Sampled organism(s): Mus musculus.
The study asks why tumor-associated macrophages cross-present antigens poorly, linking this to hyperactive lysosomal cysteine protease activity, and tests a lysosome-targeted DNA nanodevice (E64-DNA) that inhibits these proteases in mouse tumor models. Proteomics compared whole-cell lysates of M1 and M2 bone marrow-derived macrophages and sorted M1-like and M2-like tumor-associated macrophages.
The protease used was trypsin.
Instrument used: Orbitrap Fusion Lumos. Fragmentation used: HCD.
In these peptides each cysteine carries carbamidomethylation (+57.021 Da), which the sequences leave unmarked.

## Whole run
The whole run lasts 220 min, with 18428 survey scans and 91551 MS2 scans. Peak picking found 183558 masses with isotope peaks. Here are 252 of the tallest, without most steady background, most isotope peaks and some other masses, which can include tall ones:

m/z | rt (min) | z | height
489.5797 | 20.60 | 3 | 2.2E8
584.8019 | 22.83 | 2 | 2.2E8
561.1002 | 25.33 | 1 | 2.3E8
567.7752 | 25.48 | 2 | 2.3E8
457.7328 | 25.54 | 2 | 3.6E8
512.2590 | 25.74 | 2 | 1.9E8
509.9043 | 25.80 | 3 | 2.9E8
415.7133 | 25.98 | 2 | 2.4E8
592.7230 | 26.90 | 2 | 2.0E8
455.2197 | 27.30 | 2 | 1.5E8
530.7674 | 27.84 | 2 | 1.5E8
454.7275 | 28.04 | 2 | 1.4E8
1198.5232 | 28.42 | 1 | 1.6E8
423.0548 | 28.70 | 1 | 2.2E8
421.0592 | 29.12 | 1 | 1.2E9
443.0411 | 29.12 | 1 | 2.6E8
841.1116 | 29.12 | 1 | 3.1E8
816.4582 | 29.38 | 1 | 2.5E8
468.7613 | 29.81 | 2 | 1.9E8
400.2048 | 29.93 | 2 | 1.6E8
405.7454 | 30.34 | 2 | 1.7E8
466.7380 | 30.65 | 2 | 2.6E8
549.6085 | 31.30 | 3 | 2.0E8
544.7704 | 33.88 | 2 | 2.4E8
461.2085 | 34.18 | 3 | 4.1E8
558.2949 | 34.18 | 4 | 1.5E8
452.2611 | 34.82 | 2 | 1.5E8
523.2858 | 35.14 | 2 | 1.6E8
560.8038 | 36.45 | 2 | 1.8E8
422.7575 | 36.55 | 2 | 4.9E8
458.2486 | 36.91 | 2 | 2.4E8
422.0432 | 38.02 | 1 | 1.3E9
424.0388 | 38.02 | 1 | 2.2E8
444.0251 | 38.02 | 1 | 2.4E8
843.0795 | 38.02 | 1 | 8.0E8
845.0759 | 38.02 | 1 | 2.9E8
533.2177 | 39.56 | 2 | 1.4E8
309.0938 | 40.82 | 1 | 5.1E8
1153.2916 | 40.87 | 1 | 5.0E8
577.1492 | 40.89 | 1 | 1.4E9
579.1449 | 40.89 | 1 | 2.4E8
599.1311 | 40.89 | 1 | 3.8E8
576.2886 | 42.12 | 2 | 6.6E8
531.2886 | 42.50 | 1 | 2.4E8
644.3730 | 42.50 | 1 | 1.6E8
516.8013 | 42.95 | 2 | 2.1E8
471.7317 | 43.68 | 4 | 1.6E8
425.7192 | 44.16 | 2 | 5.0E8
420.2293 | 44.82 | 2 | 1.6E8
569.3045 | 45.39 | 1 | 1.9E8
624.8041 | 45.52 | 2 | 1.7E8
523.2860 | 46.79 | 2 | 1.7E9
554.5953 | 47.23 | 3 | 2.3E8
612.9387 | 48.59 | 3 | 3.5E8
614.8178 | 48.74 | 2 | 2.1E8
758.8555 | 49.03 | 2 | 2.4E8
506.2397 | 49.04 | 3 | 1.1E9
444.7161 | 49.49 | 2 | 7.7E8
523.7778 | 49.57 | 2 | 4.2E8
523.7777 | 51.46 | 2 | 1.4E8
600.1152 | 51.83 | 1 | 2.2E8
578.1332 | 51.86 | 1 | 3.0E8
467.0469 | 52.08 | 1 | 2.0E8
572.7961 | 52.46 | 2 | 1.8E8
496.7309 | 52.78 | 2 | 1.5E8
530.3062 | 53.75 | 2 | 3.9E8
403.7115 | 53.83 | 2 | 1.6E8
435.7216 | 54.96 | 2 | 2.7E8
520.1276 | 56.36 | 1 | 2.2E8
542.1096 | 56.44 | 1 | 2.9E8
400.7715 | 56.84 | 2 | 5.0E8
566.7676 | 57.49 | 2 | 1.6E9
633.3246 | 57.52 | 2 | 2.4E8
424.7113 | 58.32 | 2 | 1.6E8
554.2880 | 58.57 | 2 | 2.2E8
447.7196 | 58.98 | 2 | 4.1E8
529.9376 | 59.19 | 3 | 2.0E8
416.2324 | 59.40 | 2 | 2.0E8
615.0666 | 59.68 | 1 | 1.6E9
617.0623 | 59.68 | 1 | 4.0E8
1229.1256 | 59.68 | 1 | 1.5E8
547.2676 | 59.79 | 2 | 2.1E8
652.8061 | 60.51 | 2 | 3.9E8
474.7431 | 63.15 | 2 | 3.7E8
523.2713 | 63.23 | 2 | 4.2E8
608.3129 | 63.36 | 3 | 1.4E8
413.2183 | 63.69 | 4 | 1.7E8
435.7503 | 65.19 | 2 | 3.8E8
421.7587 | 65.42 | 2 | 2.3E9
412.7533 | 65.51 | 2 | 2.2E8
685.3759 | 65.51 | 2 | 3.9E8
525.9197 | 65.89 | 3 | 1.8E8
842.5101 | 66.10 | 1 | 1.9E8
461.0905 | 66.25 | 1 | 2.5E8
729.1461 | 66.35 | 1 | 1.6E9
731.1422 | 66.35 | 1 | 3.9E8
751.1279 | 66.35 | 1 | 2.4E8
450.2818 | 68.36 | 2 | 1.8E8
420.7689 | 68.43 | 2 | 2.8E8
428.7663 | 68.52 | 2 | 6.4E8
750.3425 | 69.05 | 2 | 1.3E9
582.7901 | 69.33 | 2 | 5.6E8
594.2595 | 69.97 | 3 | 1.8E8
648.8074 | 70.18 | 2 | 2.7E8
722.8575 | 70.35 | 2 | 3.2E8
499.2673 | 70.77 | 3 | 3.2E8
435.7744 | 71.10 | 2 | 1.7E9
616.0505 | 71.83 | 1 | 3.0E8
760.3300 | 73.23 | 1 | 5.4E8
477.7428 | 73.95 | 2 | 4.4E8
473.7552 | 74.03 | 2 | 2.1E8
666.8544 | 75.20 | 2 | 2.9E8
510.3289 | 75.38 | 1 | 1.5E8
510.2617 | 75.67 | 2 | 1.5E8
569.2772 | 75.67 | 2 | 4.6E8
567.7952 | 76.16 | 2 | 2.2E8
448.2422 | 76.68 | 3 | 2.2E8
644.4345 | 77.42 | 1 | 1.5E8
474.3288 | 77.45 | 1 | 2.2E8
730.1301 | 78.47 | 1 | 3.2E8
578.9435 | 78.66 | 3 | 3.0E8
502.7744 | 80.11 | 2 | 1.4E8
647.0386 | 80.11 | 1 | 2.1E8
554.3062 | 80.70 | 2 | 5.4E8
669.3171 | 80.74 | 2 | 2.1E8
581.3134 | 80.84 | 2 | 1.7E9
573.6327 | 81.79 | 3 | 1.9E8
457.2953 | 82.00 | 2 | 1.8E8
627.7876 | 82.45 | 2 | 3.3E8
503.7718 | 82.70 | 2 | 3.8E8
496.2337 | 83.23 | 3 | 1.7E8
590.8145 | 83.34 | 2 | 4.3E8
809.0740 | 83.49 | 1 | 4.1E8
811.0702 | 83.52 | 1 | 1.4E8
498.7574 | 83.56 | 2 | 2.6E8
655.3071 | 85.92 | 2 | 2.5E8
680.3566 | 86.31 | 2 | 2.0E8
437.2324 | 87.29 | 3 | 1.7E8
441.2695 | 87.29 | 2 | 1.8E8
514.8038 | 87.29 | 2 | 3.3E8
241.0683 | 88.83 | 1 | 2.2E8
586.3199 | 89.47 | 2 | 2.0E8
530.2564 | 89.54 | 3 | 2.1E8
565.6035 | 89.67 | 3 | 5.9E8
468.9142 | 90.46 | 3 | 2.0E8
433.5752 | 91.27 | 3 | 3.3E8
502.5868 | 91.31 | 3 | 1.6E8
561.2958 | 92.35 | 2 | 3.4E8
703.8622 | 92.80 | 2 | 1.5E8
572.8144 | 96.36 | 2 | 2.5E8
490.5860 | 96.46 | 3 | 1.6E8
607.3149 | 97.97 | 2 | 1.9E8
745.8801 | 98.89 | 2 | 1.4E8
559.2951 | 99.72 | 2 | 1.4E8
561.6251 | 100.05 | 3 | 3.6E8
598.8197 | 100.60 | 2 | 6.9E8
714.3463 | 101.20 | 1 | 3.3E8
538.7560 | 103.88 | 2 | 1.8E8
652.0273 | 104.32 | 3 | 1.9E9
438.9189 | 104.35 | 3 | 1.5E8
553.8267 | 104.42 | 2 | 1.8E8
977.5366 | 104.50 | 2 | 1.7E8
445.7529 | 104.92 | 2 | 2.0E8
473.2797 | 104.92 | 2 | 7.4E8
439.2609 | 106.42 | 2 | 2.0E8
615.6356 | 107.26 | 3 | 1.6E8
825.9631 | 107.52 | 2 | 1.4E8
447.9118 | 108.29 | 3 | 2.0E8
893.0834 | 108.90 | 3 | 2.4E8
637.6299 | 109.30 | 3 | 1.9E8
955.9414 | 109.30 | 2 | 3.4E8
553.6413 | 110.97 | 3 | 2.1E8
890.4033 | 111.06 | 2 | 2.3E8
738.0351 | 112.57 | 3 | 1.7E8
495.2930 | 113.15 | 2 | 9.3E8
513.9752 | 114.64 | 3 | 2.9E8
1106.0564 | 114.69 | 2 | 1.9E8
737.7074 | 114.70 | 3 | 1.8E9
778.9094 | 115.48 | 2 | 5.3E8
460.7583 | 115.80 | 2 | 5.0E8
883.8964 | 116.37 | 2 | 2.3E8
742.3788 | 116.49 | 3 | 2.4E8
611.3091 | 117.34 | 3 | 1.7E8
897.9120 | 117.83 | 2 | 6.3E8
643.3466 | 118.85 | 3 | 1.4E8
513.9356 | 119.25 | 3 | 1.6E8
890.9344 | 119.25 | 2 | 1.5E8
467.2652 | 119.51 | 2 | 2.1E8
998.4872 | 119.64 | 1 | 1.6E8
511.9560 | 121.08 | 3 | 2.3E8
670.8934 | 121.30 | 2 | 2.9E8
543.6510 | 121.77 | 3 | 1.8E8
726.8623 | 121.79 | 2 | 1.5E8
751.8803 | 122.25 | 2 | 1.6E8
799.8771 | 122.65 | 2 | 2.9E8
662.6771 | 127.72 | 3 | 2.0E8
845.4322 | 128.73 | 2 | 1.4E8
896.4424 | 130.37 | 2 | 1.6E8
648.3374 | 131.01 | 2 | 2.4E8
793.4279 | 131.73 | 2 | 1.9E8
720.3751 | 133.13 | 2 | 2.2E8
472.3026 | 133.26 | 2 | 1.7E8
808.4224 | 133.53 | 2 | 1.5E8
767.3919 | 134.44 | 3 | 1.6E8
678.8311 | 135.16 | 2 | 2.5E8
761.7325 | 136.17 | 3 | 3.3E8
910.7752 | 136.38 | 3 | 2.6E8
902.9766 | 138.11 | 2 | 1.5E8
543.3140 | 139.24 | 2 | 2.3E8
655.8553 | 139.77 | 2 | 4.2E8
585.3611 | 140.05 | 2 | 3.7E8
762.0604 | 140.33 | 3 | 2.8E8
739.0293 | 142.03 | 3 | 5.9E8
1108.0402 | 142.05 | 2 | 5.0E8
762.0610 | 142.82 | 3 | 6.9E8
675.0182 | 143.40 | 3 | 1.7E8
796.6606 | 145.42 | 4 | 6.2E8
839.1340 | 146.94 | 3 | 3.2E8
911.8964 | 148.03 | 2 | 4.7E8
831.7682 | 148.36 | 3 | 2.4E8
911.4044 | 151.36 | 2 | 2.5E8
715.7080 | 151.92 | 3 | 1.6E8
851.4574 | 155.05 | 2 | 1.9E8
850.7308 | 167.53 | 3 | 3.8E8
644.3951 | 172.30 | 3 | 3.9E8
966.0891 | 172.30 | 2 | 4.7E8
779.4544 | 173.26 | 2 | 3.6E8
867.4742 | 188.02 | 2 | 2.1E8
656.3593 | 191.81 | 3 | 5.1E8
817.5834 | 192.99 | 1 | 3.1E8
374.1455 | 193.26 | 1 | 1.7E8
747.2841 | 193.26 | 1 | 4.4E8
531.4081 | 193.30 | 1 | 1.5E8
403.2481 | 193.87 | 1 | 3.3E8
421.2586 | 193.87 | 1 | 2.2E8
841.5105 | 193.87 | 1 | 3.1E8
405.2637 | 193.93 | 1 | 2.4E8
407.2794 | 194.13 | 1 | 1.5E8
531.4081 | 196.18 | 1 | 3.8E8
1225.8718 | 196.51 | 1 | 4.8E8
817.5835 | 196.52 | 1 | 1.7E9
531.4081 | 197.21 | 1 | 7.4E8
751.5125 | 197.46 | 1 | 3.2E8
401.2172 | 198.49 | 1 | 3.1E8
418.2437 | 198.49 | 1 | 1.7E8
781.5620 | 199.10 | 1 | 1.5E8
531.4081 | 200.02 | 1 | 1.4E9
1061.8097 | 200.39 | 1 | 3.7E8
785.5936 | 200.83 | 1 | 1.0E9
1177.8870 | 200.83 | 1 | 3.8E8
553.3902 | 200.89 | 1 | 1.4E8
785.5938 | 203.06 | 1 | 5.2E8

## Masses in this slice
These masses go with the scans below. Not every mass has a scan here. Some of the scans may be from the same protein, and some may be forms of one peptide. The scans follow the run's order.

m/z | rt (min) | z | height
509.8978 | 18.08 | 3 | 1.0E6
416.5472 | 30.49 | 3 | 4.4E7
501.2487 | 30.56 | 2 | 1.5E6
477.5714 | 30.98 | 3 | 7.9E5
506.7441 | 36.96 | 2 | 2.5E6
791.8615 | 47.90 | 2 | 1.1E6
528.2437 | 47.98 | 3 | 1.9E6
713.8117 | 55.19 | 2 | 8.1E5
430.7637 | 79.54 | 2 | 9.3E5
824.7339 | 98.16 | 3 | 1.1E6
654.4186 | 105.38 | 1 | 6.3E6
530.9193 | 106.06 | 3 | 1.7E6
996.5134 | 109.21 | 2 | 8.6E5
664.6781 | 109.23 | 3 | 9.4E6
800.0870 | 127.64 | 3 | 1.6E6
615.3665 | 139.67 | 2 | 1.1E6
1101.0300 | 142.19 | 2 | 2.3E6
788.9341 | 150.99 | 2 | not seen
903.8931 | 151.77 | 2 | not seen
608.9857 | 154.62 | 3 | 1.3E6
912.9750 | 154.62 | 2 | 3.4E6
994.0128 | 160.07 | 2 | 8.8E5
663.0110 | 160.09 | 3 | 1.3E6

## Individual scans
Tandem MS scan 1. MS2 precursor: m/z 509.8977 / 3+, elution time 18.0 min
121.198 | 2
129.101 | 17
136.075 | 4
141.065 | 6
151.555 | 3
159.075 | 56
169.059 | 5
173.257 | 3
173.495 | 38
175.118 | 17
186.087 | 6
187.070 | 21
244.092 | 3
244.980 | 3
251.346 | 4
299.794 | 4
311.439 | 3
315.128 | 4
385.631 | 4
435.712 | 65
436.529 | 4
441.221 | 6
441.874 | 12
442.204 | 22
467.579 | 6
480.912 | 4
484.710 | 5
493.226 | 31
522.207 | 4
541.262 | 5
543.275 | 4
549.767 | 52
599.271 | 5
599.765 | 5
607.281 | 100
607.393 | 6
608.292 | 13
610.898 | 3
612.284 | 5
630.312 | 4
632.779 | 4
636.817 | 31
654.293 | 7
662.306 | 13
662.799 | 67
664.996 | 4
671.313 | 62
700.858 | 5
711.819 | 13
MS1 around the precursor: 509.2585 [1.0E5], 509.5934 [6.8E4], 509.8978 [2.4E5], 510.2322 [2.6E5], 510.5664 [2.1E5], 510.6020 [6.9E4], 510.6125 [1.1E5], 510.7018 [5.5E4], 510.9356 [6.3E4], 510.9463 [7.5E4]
Marked peaks: [(159.075, "a2"), (169.059, "b2-H2O"), (175.118, "y1"), (187.070, "b2"), (244.092, "internal QD"), (315.128, "b3"), (435.712, "y7²⁺"), (441.221, "y3"), (484.710, "y8-NH3²⁺"), (493.226, "y8²⁺"), (549.767, "y9²⁺"), (607.281, "y10²⁺"), (662.306, "y11-H2O²⁺"), (662.799, "y11-NH3²⁺"), (671.313, "y11²⁺")]
Interpretation: DAQDLDSGREHER
How sure: 0.99
Source protein: RUN and FYVE domain-containing protein 1 (Rufy1, Q8BIJ7)

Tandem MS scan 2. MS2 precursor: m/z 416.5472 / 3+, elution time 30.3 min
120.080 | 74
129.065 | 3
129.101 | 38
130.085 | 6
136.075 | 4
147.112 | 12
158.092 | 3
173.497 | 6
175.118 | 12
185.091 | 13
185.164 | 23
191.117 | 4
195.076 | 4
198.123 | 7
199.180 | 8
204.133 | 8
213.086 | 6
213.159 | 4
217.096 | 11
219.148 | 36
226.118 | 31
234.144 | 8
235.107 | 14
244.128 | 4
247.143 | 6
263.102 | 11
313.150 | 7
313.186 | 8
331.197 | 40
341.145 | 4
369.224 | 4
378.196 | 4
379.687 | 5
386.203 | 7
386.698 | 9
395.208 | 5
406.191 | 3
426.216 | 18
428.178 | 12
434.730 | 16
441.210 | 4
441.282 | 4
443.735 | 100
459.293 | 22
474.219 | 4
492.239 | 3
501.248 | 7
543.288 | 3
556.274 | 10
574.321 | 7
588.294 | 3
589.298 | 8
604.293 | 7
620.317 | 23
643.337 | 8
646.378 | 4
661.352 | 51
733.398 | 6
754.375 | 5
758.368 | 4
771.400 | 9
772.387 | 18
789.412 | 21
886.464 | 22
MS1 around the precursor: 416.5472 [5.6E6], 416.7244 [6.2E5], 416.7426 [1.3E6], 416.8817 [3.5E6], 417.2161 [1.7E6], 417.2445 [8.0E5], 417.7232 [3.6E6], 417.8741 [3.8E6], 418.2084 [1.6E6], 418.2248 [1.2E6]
Marked peaks: [(120.080, "immonium F"), (129.101, "y1-H2O"), (130.085, "y1-NH3"), (147.112, "y1"), (185.091, "internal PS"), (198.123, "internal PQ-CO"), (213.086, "internal DP"), (219.148, "a2"), (226.118, "internal PQ"), (234.144, "y2"), (235.107, "internal FD-CO"), (244.128, "internal DK"), (247.143, "b2"), (263.102, "internal FD"), (313.150, "internal PQS"), (313.186, "y3-H2O"), (331.197, "y3"), (341.145, "internal DPQ"), (386.203, "y7-H2O²⁺"), (386.698, "y7-NH3²⁺"), (395.208, "y7²⁺"), (428.178, "internal DPQS"), (434.730, "y8-H2O²⁺"), (441.210, "b4-H2O"), (441.282, "y4-H2O"), (443.735, "y8²⁺"), (459.293, "y4"), (492.239, "y9-H2O²⁺"), (501.248, "y9²⁺"), (556.274, "internal PQSDK"), (574.321, "y5"), (643.337, "y6-H2O"), (661.352, "y6"), (771.400, "y7-H2O"), (772.387, "y7-NH3"), (789.412, "y7"), (886.464, "y8")]
Interpretation: VFDPQSDKPSK
How sure: 0.99
Source protein: Actin-related protein 2/3 complex subunit 3 (Arpc3, Q9JM76)

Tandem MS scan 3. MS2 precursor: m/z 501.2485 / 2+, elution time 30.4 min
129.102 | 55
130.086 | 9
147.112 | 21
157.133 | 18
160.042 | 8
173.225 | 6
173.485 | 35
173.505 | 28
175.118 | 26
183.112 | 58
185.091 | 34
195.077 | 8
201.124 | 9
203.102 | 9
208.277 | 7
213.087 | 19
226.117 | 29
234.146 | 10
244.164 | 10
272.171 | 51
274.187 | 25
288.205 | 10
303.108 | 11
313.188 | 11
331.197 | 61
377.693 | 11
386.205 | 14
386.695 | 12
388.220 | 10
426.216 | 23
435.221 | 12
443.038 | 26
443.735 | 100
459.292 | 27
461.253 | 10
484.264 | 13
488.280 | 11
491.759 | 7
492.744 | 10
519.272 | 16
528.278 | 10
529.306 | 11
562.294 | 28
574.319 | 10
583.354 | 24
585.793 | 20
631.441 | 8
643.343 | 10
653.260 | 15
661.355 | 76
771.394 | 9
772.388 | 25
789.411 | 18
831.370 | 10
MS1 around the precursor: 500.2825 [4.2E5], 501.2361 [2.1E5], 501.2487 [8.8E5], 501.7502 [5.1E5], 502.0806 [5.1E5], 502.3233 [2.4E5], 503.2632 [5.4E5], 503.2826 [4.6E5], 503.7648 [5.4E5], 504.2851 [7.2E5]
Compared with scan 2, the neutral mass is about 246.14 Da lighter. Recurring here: that scan's y1, y2, y3, y4, y5, y6, y7 and y8²⁺.
Marked peaks: [(129.102, "y1-H2O"), (130.086, "y1-NH3"), (147.112, "y1"), (185.091, "a2"), (195.077, "b2-H2O"), (213.087, "b2"), (226.117, "internal PQ"), (234.146, "y2"), (313.188, "y3-H2O"), (331.197, "y3"), (386.205, "y7-H2O²⁺"), (386.695, "y7-NH3²⁺"), (435.221, "y8-NH3²⁺"), (443.735, "y8²⁺"), (459.292, "y4"), (574.319, "y5"), (643.343, "y6-H2O"), (661.355, "y6"), (771.394, "y7-H2O"), (772.388, "y7-NH3"), (789.411, "y7")]
Interpretation: DPQSDKPSK
How sure: 0.99
Source protein: Actin-related protein 2/3 complex subunit 3 (Arpc3, Q9JM76)

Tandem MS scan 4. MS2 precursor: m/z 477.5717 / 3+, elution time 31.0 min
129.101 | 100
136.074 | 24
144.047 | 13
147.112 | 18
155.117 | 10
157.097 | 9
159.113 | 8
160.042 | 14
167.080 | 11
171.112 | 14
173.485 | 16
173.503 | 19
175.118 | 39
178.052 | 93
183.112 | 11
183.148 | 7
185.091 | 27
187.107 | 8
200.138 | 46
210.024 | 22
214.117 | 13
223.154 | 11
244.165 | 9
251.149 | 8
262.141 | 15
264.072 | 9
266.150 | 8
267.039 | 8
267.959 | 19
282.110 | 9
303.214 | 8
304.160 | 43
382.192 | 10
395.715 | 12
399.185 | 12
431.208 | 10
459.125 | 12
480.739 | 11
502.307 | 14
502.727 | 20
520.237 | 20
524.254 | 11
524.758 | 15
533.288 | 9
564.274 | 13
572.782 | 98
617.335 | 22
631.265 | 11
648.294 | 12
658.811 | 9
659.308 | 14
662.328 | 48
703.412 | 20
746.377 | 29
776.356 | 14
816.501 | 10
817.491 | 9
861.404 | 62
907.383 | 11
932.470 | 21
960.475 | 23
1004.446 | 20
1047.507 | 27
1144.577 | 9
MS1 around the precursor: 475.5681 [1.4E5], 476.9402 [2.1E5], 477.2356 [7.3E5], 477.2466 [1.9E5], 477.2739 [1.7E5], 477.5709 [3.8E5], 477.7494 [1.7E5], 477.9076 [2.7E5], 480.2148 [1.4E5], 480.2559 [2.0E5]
Marked peaks: [(175.118, "y1"), (200.138, "a2"), (304.160, "y2"), (502.727, "y9²⁺"), (520.237, "y4"), (564.274, "b11²⁺"), (631.265, "y5-NH3"), (648.294, "y5"), (776.356, "y7"), (907.383, "y8"), (1004.446, "y9")]
Interpretation: NLAKPMGAQTDER
How sure: 0.90
Source protein: WD repeat and FYVE domain-containing protein 3 (Wdfy3, Q6VNB8)
Another precursor seems to contribute: IGDPSVDEDAQKR, charge 3, m/z 477.24; its peaks: b2 171.112, y2 303.214, y4 502.307, y5 617.335, y6 746.377, y7 861.404, y8 960.475, y9 1047.507

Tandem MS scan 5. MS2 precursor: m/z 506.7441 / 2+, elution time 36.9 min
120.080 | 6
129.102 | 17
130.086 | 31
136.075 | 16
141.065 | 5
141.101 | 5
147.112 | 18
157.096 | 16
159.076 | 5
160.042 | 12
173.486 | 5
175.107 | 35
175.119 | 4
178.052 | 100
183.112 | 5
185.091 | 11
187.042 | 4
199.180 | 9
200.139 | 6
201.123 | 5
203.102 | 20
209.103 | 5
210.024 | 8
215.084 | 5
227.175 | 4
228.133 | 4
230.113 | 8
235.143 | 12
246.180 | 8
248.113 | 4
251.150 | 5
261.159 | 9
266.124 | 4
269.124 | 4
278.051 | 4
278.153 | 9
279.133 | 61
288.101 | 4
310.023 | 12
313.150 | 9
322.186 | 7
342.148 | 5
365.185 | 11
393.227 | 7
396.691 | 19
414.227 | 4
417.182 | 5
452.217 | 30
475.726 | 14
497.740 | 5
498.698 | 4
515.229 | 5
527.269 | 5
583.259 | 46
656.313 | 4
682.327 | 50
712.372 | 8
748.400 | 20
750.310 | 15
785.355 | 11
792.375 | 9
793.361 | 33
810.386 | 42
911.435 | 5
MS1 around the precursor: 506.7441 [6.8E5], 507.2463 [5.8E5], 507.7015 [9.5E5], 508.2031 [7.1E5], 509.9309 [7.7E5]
Marked peaks: [(129.102, "y1-H2O"), (130.086, "y1-NH3"), (147.112, "y1"), (175.107, "a2"), (185.091, "b2-H2O"), (200.139, "internal QV-CO"), (203.102, "b2"), (228.133, "internal QV"), (230.113, "internal TQ"), (278.153, "y2"), (313.150, "b3-H2O"), (365.185, "y3"), (396.691, "y7-H2O²⁺"), (452.217, "y4"), (497.740, "p-H2O²⁺"), (583.259, "y5"), (682.327, "y6"), (792.375, "y7-H2O"), (793.361, "y7-NH3"), (810.386, "y7"), (911.435, "y8")]
Interpretation: TTQVMSSMK
How sure: 0.99
Source protein: RUN and FYVE domain-containing protein 1 (Rufy1, Q8BIJ7)

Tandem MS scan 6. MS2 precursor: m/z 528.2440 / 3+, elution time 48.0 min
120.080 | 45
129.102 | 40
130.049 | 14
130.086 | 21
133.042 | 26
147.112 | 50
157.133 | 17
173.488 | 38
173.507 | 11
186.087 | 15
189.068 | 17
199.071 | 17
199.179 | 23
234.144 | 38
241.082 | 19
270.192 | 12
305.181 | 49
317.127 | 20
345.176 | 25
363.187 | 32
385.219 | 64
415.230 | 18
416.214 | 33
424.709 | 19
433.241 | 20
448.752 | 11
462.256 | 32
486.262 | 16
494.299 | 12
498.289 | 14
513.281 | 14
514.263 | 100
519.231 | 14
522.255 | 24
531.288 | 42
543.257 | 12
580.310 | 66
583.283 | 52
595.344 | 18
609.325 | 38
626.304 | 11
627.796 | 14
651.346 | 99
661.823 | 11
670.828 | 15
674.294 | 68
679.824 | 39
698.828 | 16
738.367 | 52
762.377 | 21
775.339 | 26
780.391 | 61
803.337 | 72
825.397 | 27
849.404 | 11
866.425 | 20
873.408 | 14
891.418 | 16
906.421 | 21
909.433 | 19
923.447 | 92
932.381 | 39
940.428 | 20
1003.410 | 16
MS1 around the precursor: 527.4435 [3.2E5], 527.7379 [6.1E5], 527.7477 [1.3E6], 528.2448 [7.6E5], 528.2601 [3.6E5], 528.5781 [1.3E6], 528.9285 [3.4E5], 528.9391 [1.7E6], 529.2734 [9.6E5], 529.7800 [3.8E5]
Marked peaks: [(120.080, "immonium F"), (129.102, "y1-H2O"), (130.086, "y1-NH3"), (133.042, "immonium C(cam)"), (147.112, "y1"), (186.087, "internal QG"), (270.192, "b2"), (305.181, "y3"), (385.219, "b3"), (415.230, "y4-H2O"), (416.214, "y4-NH3"), (433.241, "y4"), (514.263, "b4"), (580.310, "y5"), (651.346, "y6"), (674.294, "b5"), (762.377, "y7-H2O"), (775.339, "a6"), (780.391, "y7"), (803.337, "b6"), (891.418, "y8-H2O"), (909.433, "y8"), (932.381, "b7"), (1003.410, "b8")]
Interpretation: RLDECEEAFQGTK
How sure: 0.99
Source protein: Proteasome activator complex subunit 3 (Psme3, P61290)

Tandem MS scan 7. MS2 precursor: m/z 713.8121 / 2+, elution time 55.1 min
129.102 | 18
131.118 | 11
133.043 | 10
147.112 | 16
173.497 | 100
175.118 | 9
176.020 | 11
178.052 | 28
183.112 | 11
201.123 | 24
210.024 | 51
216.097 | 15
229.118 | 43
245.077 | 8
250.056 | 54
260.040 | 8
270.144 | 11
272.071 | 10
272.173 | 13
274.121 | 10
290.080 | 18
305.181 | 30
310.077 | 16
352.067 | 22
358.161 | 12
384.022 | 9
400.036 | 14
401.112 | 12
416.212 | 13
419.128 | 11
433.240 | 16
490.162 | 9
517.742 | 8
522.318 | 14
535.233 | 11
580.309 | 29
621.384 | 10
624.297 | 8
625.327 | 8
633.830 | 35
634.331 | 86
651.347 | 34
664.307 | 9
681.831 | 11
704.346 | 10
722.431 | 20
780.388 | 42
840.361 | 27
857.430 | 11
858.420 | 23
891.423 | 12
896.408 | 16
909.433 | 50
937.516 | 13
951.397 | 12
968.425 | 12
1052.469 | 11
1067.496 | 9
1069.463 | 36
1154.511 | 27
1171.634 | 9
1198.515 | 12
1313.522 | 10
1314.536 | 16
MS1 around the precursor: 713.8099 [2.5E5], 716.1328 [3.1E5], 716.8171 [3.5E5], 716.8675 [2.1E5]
Against scan 6, the neutral mass is about 156.10 Da lighter. Shared peaks include that scan's y1, y3, y4, y5, y6, y7 and y8. Moved by the same mass: that scan's b3 to 229.118 (b2 here), b4 to 358.161 (b3 here).
Marked peaks: [(129.102, "y1-H2O"), (133.043, "immonium C(cam)"), (147.112, "y1"), (201.123, "a2"), (229.118, "b2"), (305.181, "y3"), (358.161, "b3"), (416.212, "y4-NH3"), (433.240, "y4"), (490.162, "internal CEEA"), (535.233, "y9²⁺"), (580.309, "y5"), (651.347, "y6"), (780.388, "y7"), (891.423, "y8-H2O"), (909.433, "y8"), (1069.463, "y9"), (1198.515, "y10"), (1313.522, "y11"), (1314.536, "y11+i")]
Interpretation: LDECEEAFQGTK
How sure: 0.99
Source protein: Proteasome activator complex subunit 3 (Psme3, P61290)

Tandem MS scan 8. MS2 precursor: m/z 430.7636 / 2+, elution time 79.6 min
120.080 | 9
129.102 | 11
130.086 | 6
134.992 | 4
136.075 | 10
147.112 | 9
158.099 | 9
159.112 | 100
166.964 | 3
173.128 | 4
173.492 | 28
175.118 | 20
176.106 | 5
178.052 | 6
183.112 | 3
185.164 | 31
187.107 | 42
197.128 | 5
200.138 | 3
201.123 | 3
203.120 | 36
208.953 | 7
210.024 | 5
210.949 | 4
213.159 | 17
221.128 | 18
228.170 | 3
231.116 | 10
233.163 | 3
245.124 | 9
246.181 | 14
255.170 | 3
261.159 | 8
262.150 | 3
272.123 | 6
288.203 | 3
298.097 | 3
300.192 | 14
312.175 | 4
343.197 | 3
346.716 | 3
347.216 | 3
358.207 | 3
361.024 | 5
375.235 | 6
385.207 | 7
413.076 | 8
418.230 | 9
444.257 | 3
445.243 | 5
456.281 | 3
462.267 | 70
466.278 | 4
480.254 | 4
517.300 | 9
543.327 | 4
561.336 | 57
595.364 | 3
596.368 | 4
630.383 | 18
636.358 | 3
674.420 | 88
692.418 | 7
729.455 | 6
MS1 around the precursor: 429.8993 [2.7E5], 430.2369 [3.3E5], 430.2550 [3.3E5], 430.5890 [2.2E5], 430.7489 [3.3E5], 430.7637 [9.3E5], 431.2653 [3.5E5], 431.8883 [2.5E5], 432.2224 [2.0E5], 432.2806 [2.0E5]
Marked peaks: [(159.112, "a2"), (173.128, "internal SL-CO"), (175.118, "y1"), (183.112, "internal SL-H2O"), (185.164, "internal VL-CO"), (187.107, "b2"), (201.123, "internal SL"), (213.159, "internal VL"), (245.124, "y2-NH3"), (262.150, "y2"), (300.192, "b3"), (358.207, "y3-NH3"), (375.235, "y3"), (444.257, "y4-H2O"), (445.243, "y4-NH3"), (462.267, "y4"), (543.327, "y5-H2O"), (561.336, "y5"), (674.420, "y6")]
Interpretation: SVLVSLSR
How sure: 0.99
Source protein: Zinc finger protein 800 (Znf800, Q0VEE6)
Another precursor seems to contribute: MVLVGDVK, charge 2, m/z 430.75; its peaks: y1 147.112, b2 231.116, y2 246.181, y4 418.230, y5 517.300, y6 630.383, y7 729.455

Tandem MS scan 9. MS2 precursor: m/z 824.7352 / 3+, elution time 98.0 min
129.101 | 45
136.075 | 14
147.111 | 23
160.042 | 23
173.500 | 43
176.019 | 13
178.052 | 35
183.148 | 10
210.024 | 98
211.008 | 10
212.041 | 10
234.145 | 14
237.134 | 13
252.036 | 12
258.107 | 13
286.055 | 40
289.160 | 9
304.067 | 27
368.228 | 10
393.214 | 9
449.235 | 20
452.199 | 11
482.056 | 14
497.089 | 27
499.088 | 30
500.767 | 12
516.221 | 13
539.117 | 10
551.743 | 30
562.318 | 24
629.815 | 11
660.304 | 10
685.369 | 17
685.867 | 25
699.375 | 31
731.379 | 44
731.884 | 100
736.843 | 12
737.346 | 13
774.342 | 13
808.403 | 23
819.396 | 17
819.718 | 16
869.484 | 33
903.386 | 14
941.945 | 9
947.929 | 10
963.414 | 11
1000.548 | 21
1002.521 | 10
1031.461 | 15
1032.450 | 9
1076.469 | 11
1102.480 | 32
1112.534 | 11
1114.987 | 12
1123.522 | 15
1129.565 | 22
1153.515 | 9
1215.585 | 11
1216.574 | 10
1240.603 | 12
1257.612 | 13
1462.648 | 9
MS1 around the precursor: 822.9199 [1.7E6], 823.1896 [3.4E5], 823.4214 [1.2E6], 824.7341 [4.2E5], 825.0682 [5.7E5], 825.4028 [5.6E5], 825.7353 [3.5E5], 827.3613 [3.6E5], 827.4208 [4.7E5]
Marked peaks: [(129.101, "y1-H2O"), (147.111, "y1"), (234.145, "y2"), (449.235, "y4"), (452.199, "b7²⁺"), (500.767, "y9²⁺"), (516.221, "b8²⁺"), (551.743, "b9²⁺"), (562.318, "y5"), (685.867, "y12²⁺"), (699.375, "y6"), (736.843, "b12²⁺"), (737.346, "b12²⁺+i"), (774.342, "b6"), (869.484, "y8"), (903.386, "b7"), (1031.461, "b8"), (1102.480, "b9"), (1112.534, "y10-NH3"), (1129.565, "y10"), (1215.585, "b10"), (1240.603, "y11-NH3"), (1257.612, "y11")]
Interpretation: KVCEEQEQALQEMGLHLSQSK
How sure: 0.99
Source protein: RUN and FYVE domain-containing protein 1 (Rufy1, Q8BIJ7)

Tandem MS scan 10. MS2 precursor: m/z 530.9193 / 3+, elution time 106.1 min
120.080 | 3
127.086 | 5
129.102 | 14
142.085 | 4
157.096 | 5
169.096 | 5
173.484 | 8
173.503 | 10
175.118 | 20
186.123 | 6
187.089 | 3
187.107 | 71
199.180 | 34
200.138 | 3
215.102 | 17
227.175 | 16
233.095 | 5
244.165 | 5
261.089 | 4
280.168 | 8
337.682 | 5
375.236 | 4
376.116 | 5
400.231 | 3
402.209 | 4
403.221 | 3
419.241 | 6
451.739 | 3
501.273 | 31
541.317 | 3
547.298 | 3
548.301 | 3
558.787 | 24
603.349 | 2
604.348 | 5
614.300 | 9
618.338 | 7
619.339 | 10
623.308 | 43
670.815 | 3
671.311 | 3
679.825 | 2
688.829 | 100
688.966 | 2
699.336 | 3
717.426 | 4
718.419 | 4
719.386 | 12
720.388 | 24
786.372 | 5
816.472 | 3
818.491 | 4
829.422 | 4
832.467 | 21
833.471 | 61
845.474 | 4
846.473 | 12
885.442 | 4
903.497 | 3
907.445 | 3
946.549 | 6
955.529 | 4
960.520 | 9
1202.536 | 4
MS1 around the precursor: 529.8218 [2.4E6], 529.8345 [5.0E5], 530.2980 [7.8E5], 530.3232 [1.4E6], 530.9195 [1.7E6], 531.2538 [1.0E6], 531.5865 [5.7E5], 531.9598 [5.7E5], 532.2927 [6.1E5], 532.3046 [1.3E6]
Marked peaks: [(175.118, "y1"), (187.107, "a2"), (215.102, "b2"), (233.095, "internal ME-CO"), (261.089, "internal ME"), (280.168, "y4²⁺"), (337.682, "y5²⁺"), (376.116, "internal MED"), (402.209, "y6²⁺"), (451.739, "y7²⁺"), (501.273, "y8²⁺"), (541.317, "y4-H2O"), (558.787, "y9²⁺"), (614.300, "y10-H2O²⁺"), (623.308, "y10²⁺"), (679.825, "y11-H2O²⁺"), (688.829, "y11²⁺"), (786.372, "y6-NH3"), (885.442, "y7-NH3")]
Interpretation: DVMEDVVEDRLDR
How sure: 0.99
Source protein: Syntaxin-binding protein 2 (Stxbp2, Q64324)
Another precursor seems to contribute: IILTAQPFR, charge 2, m/z 529.82; its peaks: b2 227.175, y3 419.241, y4 547.298, y5 618.338, y6 719.386, y7 832.467

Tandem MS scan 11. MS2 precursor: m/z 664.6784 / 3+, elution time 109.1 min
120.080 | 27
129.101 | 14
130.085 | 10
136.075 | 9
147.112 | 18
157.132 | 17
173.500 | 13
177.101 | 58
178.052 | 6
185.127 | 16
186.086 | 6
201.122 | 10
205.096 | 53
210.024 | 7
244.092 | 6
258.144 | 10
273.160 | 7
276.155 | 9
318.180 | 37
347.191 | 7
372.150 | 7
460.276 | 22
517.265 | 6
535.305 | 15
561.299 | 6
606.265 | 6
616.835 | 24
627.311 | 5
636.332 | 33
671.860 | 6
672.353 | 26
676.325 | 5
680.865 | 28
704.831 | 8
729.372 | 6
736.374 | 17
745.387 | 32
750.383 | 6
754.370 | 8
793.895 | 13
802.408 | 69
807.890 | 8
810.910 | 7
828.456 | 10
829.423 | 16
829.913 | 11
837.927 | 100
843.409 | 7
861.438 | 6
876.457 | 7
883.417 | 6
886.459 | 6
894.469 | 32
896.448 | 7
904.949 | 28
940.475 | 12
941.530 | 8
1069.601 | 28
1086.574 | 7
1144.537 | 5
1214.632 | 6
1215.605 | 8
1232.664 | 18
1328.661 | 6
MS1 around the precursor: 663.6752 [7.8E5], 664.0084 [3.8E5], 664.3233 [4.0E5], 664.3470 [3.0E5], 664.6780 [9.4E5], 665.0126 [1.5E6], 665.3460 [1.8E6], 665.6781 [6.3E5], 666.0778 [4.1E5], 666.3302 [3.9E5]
Marked peaks: [(120.080, "immonium F"), (129.101, "y1-H2O"), (130.085, "y1-NH3"), (136.075, "immonium Y"), (147.112, "y1"), (157.132, "internal LA-CO"), (177.101, "a2"), (185.127, "internal LA"), (186.086, "internal AN"), (205.096, "b2"), (244.092, "internal NE"), (258.144, "y2-H2O"), (276.155, "y2"), (318.180, "b3"), (347.191, "y3"), (372.150, "internal NEQ"), (460.276, "y4"), (535.305, "y10²⁺"), (616.835, "y11²⁺"), (671.860, "y12-H2O²⁺"), (672.353, "y6"), (680.865, "y12²⁺"), (736.374, "y13-H2O²⁺"), (745.387, "y13²⁺"), (793.895, "y14-NH3²⁺"), (802.408, "y14²⁺"), (828.456, "y7"), (829.423, "y15-NH3²⁺"), (837.927, "y15²⁺"), (894.469, "y16²⁺"), (941.530, "y8"), (1069.601, "y10"), (1232.664, "y11")]
Interpretation: GFLANEQYGALRPDLAEK
How sure: 0.99
Source protein: 5'(3')-deoxyribonucleotidase, cytosolic type (Nt5c, Q9JM14)

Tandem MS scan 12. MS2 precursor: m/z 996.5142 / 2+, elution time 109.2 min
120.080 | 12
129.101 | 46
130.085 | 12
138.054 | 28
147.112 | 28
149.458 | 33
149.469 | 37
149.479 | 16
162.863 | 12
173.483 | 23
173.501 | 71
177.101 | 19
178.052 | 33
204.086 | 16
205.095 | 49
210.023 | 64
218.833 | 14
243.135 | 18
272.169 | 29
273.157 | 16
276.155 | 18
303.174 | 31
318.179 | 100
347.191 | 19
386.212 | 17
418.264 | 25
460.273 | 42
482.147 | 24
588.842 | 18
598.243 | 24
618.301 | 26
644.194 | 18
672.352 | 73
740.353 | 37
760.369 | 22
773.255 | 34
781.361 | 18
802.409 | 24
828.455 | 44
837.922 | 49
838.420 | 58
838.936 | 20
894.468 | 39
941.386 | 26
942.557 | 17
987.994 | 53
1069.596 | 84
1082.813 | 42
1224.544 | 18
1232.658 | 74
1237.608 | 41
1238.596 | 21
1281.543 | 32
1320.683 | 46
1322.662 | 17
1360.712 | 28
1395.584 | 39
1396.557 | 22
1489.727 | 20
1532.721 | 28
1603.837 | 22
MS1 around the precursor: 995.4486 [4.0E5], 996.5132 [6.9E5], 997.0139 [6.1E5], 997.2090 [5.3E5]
Same neutral mass as scan 11, in a different charge state and at about the same time. The peaks in common include scan 11's y4, y6, y7, y10, y11, y14²⁺, y15²⁺ and y16²⁺.
Marked peaks: [(120.080, "immonium F"), (129.101, "y1-H2O"), (130.085, "y1-NH3"), (147.112, "y1"), (177.101, "a2"), (205.095, "b2"), (276.155, "y2"), (318.179, "b3"), (347.191, "y3"), (460.273, "y4"), (672.352, "y6"), (760.369, "b7"), (802.409, "y14²⁺"), (828.455, "y7"), (837.922, "y15²⁺"), (838.420, "y15²⁺+i"), (894.468, "y16²⁺"), (987.994, "p-NH3²⁺"), (1069.596, "y10"), (1232.658, "y11"), (1320.683, "b12"), (1360.712, "y12"), (1532.721, "b14")]
Interpretation: GFLANEQYGALRPDLAEK
How sure: 0.99
Source protein: 5'(3')-deoxyribonucleotidase, cytosolic type (Nt5c, Q9JM14)

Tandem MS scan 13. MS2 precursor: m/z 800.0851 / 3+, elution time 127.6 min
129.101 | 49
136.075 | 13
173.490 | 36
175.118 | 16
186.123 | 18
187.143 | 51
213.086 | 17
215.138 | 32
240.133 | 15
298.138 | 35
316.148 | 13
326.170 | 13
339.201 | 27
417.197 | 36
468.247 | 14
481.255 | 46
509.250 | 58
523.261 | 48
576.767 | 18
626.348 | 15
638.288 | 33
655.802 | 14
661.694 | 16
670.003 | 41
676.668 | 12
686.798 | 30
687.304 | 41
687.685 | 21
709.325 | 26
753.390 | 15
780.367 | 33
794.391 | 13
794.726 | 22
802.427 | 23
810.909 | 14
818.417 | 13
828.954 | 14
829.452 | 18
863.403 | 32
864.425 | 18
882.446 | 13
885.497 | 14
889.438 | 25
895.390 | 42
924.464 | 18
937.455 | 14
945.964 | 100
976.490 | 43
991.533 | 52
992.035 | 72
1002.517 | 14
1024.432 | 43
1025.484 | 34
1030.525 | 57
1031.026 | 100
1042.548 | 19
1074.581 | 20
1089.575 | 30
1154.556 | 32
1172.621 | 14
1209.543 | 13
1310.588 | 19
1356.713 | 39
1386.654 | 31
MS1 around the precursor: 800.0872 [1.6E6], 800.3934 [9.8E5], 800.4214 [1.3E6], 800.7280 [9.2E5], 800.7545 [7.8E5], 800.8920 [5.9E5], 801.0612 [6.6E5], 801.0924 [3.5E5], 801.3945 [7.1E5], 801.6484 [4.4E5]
Marked peaks: [(129.101, "y1-H2O"), (298.138, "b3-H2O"), (316.148, "b3"), (417.197, "b4"), (828.954, "y16²⁺"), (829.452, "y16²⁺+i"), (885.497, "y17²⁺"), (991.533, "y19²⁺"), (992.035, "y19²⁺+i"), (1042.548, "b10"), (1074.581, "y10"), (1089.575, "y21-H2O²⁺"), (1356.713, "y13")]
Interpretation: DSITPDIATKPGQPLFLDSASPK
How sure: 0.90
Source protein: Zinc finger protein 800 (Znf800, Q0VEE6)

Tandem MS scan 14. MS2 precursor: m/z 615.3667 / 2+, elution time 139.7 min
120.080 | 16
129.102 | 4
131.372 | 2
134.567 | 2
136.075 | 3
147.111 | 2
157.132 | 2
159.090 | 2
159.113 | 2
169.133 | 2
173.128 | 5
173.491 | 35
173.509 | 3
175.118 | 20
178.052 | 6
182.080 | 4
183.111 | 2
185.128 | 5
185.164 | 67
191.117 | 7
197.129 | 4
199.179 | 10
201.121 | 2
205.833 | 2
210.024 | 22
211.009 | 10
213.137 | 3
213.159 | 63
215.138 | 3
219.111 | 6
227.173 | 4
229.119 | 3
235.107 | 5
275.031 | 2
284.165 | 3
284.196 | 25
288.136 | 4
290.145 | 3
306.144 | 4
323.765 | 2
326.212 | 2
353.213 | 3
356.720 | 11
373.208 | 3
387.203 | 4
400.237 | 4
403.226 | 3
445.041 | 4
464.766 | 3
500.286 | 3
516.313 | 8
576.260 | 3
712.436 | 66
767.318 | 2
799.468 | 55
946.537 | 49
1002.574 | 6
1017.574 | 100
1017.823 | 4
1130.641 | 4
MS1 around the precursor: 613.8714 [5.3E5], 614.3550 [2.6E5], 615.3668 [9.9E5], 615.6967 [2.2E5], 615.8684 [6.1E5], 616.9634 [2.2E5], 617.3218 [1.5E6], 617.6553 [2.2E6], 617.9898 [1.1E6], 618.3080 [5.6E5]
Marked peaks: [(120.080, "immonium F"), (157.132, "internal LA-CO"), (169.133, "internal PV-CO"), (175.118, "y1"), (185.128, "internal LA"), (185.164, "a2"), (191.117, "internal AF-CO"), (197.129, "internal PV"), (199.179, "internal II-CO"), (201.121, "internal ID-CO"), (213.159, "b2"), (219.111, "internal AF"), (227.173, "internal II"), (229.119, "internal ID"), (235.107, "internal FS"), (284.196, "b3"), (288.136, "internal AFS-H2O"), (290.145, "y2"), (306.144, "internal AFS"), (356.720, "y6²⁺"), (400.237, "y7²⁺"), (403.226, "y3"), (464.766, "y8-H2O²⁺"), (500.286, "b5-H2O"), (516.313, "y4"), (712.436, "y6"), (799.468, "y7"), (946.537, "y8"), (1017.574, "y9"), (1130.641, "y10")]
Interpretation: VLAFSPVIIDR
How sure: 0.99
Source protein: Caspase recruitment domain-containing protein 19 (Card19, Q9D1I2)

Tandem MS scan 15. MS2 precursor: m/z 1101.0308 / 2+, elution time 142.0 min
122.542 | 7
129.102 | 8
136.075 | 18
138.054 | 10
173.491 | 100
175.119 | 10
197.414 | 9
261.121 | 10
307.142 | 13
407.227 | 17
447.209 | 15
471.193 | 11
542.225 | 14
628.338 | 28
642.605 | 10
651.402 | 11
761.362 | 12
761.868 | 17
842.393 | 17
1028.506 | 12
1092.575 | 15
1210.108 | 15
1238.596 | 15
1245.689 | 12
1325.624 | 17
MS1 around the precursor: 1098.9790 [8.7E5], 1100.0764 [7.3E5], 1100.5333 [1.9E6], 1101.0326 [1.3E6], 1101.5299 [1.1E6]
Marked peaks: none made
Interpretation: not identified

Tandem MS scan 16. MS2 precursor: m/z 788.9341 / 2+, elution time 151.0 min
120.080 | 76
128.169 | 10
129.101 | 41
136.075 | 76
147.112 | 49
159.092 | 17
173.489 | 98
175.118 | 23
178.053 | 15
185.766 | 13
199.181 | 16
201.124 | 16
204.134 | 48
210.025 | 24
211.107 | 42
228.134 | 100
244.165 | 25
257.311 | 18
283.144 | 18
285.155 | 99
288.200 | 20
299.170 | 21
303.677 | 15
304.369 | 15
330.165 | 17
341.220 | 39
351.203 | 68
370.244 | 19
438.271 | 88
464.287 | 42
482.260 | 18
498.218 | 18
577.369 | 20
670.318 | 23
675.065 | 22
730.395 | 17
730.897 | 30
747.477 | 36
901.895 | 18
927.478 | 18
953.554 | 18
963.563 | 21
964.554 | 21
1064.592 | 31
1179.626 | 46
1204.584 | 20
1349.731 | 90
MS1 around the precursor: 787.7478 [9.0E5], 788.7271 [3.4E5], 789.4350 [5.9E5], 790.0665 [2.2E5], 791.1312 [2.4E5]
Marked peaks: [(120.080, "immonium F"), (129.101, "y1-H2O"), (147.112, "y1"), (204.134, "y2"), (211.107, "b2-NH3"), (228.134, "b2"), (285.155, "b3"), (299.170, "internal QGL"), (330.165, "internal LDT"), (351.203, "y3"), (464.287, "y4"), (577.369, "y5"), (730.395, "y14-H2O²⁺"), (730.897, "y14-H2O²⁺+i"), (747.477, "y7"), (1064.592, "y10"), (1179.626, "y11"), (1349.731, "y13")]
Interpretation: VQGLDTSEGLLLFGK
How sure: 0.99
Source protein: WD repeat and FYVE domain-containing protein 3 (Wdfy3, Q6VNB8)

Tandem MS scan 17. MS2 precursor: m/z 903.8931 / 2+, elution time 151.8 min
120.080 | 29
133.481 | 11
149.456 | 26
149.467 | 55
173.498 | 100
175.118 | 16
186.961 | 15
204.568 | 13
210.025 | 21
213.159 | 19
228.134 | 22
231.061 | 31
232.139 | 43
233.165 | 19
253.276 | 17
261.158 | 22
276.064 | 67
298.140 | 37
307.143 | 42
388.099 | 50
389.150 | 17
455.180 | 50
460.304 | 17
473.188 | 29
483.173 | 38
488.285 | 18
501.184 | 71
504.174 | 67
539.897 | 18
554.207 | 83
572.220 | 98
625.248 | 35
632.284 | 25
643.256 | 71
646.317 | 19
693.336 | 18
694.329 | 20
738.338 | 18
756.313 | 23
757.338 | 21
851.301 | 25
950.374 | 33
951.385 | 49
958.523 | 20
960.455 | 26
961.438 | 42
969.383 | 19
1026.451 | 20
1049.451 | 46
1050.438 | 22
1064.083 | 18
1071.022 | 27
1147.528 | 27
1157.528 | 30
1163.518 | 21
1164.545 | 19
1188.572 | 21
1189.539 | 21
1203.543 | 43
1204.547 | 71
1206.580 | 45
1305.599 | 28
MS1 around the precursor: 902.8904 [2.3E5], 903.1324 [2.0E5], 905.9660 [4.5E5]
Marked peaks: [(175.118, "y1"), (232.139, "y2"), (276.064, "b2"), (389.150, "b3"), (504.174, "b4"), (646.317, "y6"), (757.338, "y7-H2O"), (961.438, "y8"), (1147.528, "y9"), (1204.547, "y10")]
Interpretation: DCIDVGWWEGELN(deam)GR
How sure: 0.98
Source protein: SH3 domain-containing kinase-binding protein 1 (Sh3kbp1, Q8R550)

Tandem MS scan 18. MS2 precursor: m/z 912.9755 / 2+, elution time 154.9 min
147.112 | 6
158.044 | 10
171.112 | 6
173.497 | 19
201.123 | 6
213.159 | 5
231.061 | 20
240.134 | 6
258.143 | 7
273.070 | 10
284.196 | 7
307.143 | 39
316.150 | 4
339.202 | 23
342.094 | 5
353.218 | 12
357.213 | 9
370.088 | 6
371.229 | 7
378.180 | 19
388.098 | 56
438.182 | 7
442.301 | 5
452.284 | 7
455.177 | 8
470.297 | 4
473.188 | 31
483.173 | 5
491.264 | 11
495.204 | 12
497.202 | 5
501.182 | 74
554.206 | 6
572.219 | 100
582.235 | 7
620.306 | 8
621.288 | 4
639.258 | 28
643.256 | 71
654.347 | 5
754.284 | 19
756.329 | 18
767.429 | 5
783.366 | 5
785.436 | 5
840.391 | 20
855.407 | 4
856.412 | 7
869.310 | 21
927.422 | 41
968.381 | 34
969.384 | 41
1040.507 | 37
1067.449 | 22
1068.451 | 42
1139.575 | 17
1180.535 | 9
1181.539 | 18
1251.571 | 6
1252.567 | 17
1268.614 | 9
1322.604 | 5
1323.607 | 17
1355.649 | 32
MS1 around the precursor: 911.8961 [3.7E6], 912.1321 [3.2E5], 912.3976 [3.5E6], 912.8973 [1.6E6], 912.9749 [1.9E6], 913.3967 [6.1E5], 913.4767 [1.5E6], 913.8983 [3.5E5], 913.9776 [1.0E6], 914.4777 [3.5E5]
Marked peaks: [(147.112, "y1"), (171.112, "b2"), (240.134, "internal GLS-H2O"), (258.143, "internal GLS"), (284.196, "b3"), (307.143, "y2"), (316.150, "internal VSE"), (353.218, "b4-H2O"), (357.213, "internal GLSV"), (371.229, "b4"), (378.180, "y3"), (442.301, "a5"), (452.284, "b5-H2O"), (470.297, "b5"), (491.264, "y4"), (620.306, "y5"), (767.429, "b8-H2O"), (783.366, "y6"), (785.436, "b8"), (840.391, "y7"), (927.422, "y8"), (1040.507, "y9"), (1139.575, "y10"), (1268.614, "y11"), (1355.649, "y12")]
Interpretation: IGLSVSEVISGYEIACK
How sure: 0.99
Source protein: T-complex protein 1 subunit theta (Cct8, P42932)

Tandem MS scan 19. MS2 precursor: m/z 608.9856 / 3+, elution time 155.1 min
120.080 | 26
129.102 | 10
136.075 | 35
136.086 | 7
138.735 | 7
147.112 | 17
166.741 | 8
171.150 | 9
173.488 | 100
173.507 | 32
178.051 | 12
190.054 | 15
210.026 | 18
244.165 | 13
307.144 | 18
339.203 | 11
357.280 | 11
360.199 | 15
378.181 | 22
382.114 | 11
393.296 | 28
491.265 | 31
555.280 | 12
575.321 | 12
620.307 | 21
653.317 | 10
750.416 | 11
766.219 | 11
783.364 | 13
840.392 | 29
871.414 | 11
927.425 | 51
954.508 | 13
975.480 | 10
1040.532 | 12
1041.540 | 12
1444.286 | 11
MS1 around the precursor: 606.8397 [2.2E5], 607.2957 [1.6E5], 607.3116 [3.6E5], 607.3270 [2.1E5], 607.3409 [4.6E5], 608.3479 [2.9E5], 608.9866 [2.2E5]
Same neutral mass as scan 18, at another charge and at about the same time. Recurring here: that scan's y1, y2, y3, y4, y5, y6, y7 and y8.
Marked peaks: [(129.102, "y1-H2O"), (136.075, "immonium Y"), (147.112, "y1"), (307.144, "y2"), (378.181, "y3"), (491.265, "y4"), (620.307, "y5"), (783.364, "y6"), (840.392, "y7"), (927.425, "y8")]
Interpretation: IGLSVSEVISGYEIACK
How sure: 0.99
Source protein: T-complex protein 1 subunit theta (Cct8, P42932)

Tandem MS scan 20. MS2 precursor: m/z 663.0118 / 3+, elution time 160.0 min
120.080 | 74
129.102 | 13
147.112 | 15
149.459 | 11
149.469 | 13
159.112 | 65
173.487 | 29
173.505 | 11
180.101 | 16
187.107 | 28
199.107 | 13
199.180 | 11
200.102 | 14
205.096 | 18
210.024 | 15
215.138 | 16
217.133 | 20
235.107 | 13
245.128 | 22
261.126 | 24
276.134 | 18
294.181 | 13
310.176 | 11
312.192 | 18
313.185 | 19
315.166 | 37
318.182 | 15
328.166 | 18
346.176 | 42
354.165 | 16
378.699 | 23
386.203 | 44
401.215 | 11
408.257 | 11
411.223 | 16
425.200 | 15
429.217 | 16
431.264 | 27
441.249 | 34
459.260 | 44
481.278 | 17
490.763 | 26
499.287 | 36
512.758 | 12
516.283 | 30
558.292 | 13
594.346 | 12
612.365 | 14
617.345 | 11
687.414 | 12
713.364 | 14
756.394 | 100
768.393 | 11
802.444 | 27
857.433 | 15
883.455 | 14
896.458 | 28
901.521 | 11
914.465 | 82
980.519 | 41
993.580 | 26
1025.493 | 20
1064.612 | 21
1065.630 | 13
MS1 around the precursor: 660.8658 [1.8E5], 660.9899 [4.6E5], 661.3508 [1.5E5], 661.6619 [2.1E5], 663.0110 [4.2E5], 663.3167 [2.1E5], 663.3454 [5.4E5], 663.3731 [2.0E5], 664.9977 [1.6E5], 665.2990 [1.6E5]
Marked peaks: [(120.080, "immonium F"), (129.102, "y1-H2O"), (147.112, "y1"), (159.112, "a2"), (187.107, "b2"), (199.107, "internal TP"), (200.102, "internal QA"), (276.134, "internal FQ"), (310.176, "y2"), (313.185, "internal QAL"), (315.166, "b3"), (328.166, "internal PTF-H2O"), (346.176, "internal PTF"), (378.699, "y6²⁺"), (386.203, "b4"), (411.223, "y3"), (429.217, "y7²⁺"), (481.278, "b5-H2O"), (499.287, "b5"), (512.758, "y9-H2O²⁺"), (558.292, "y4"), (612.365, "b6"), (756.394, "y6"), (857.433, "y7"), (896.458, "y8-H2O"), (914.465, "y8"), (1025.493, "y9-NH3")]
Interpretation: SVQALIADFQGTPTFTYK
How sure: 0.99
Source protein: Syntaxin-binding protein 2 (Stxbp2, Q64324)

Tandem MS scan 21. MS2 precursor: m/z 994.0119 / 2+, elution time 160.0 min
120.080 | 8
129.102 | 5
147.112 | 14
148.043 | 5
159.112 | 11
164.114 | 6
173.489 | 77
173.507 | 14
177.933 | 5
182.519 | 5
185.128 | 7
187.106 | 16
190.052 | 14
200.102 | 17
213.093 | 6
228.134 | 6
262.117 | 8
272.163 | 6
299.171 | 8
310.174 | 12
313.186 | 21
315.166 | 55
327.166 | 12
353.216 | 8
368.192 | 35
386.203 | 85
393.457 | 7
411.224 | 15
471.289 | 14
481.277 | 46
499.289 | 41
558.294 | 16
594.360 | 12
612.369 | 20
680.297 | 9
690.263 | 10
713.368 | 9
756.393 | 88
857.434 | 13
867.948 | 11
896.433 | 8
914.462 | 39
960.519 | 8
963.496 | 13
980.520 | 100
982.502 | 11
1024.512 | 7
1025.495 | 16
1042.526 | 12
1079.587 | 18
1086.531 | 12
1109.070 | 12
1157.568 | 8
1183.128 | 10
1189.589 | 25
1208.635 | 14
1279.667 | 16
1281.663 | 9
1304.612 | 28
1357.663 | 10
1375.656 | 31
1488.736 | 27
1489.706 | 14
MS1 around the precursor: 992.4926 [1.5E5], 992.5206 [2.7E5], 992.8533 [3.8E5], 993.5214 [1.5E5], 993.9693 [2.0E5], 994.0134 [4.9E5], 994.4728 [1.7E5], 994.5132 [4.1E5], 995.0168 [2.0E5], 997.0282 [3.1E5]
Same neutral mass as scan 20, at another charge and at about the same time. Shared peaks include that scan's b6, y1, y2, y3, y4, y6, y7 and y8.
Marked peaks: [(120.080, "immonium F"), (129.102, "y1-H2O"), (147.112, "y1"), (159.112, "a2"), (185.128, "internal AL"), (187.106, "b2"), (200.102, "internal QA"), (228.134, "internal VQ"), (299.171, "internal VQA"), (310.174, "y2"), (313.186, "internal QAL"), (315.166, "b3"), (368.192, "b4-H2O"), (386.203, "b4"), (411.224, "y3"), (471.289, "a5"), (481.277, "b5-H2O"), (499.289, "b5"), (558.294, "y4"), (594.360, "b6-H2O"), (612.369, "b6"), (756.393, "y6"), (857.434, "y7"), (914.462, "y8"), (1024.512, "y9-H2O"), (1025.495, "y9-NH3"), (1042.526, "y9"), (1189.589, "y10"), (1304.612, "y11"), (1357.663, "y12-H2O"), (1375.656, "y12"), (1488.736, "y13")]
Interpretation: SVQALIADFQGTPTFTYK
How sure: 0.99
Source protein: Syntaxin-binding protein 2 (Stxbp2, Q64324)

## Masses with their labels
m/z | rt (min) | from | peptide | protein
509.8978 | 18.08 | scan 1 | DAQDLDSGREHER | Rufy1
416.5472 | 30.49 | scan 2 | VFDPQSDKPSK | Arpc3
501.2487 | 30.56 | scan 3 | DPQSDKPSK | Arpc3
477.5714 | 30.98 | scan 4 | NLAKPMGAQTDER | Wdfy3
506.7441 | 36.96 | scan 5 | TTQVMSSMK | Rufy1
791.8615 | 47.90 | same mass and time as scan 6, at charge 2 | RLDECEEAFQGTK | Psme3
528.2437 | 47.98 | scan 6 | RLDECEEAFQGTK | Psme3
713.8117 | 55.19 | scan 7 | LDECEEAFQGTK | Psme3
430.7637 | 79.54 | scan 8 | SVLVSLSR | Znf800
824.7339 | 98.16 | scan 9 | KVCEEQEQALQEMGLHLSQSK | Rufy1
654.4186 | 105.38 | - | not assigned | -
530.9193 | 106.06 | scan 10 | DVMEDVVEDRLDR | Stxbp2
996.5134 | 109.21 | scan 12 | GFLANEQYGALRPDLAEK | Nt5c
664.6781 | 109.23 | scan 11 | GFLANEQYGALRPDLAEK | Nt5c
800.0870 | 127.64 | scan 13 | DSITPDIATKPGQPLFLDSASPK | Znf800
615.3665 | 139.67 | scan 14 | VLAFSPVIIDR | Card19
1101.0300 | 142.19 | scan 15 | not assigned | -
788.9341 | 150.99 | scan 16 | VQGLDTSEGLLLFGK | Wdfy3
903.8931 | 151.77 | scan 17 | DCIDVGWWEGELN(deam)GR | Sh3kbp1
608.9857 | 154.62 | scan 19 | IGLSVSEVISGYEIACK | Cct8
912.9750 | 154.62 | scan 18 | IGLSVSEVISGYEIACK | Cct8
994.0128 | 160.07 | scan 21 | SVQALIADFQGTPTFTYK | Stxbp2
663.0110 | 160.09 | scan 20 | SVQALIADFQGTPTFTYK | Stxbp2

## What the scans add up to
- Scans 1, 5 and 9: 3 peptides of RUN and FYVE domain-containing protein 1 (Rufy1, Q8BIJ7). These scans cover residues 292-304, 495-503 and 605-625 of its 712 residues.
- Scans 2 and 3: 2 peptides of Actin-related protein 2/3 complex subunit 3 (Arpc3, Q9JM76). These scans cover residues 148-158 of its 178 residues.
- Scans 4 and 16: 2 peptides of WD repeat and FYVE domain-containing protein 3 (Wdfy3, Q6VNB8). These scans cover residues 2527-2541 and 2733-2745 of its 3508 residues.
- Scans 6 and 7: 2 peptides of Proteasome activator complex subunit 3 (Psme3, P61290). These scans cover residues 88-100 of its 254 residues.
- Scans 8 and 13: 2 peptides of Zinc finger protein 800 (Znf800, Q0VEE6). These scans cover residues 281-288 and 317-339 of its 662 residues.
- Scans 10, 20 and 21: 2 peptides of Syntaxin-binding protein 2 (Stxbp2, Q64324). These scans cover residues 83-100 and 481-493 of its 593 residues.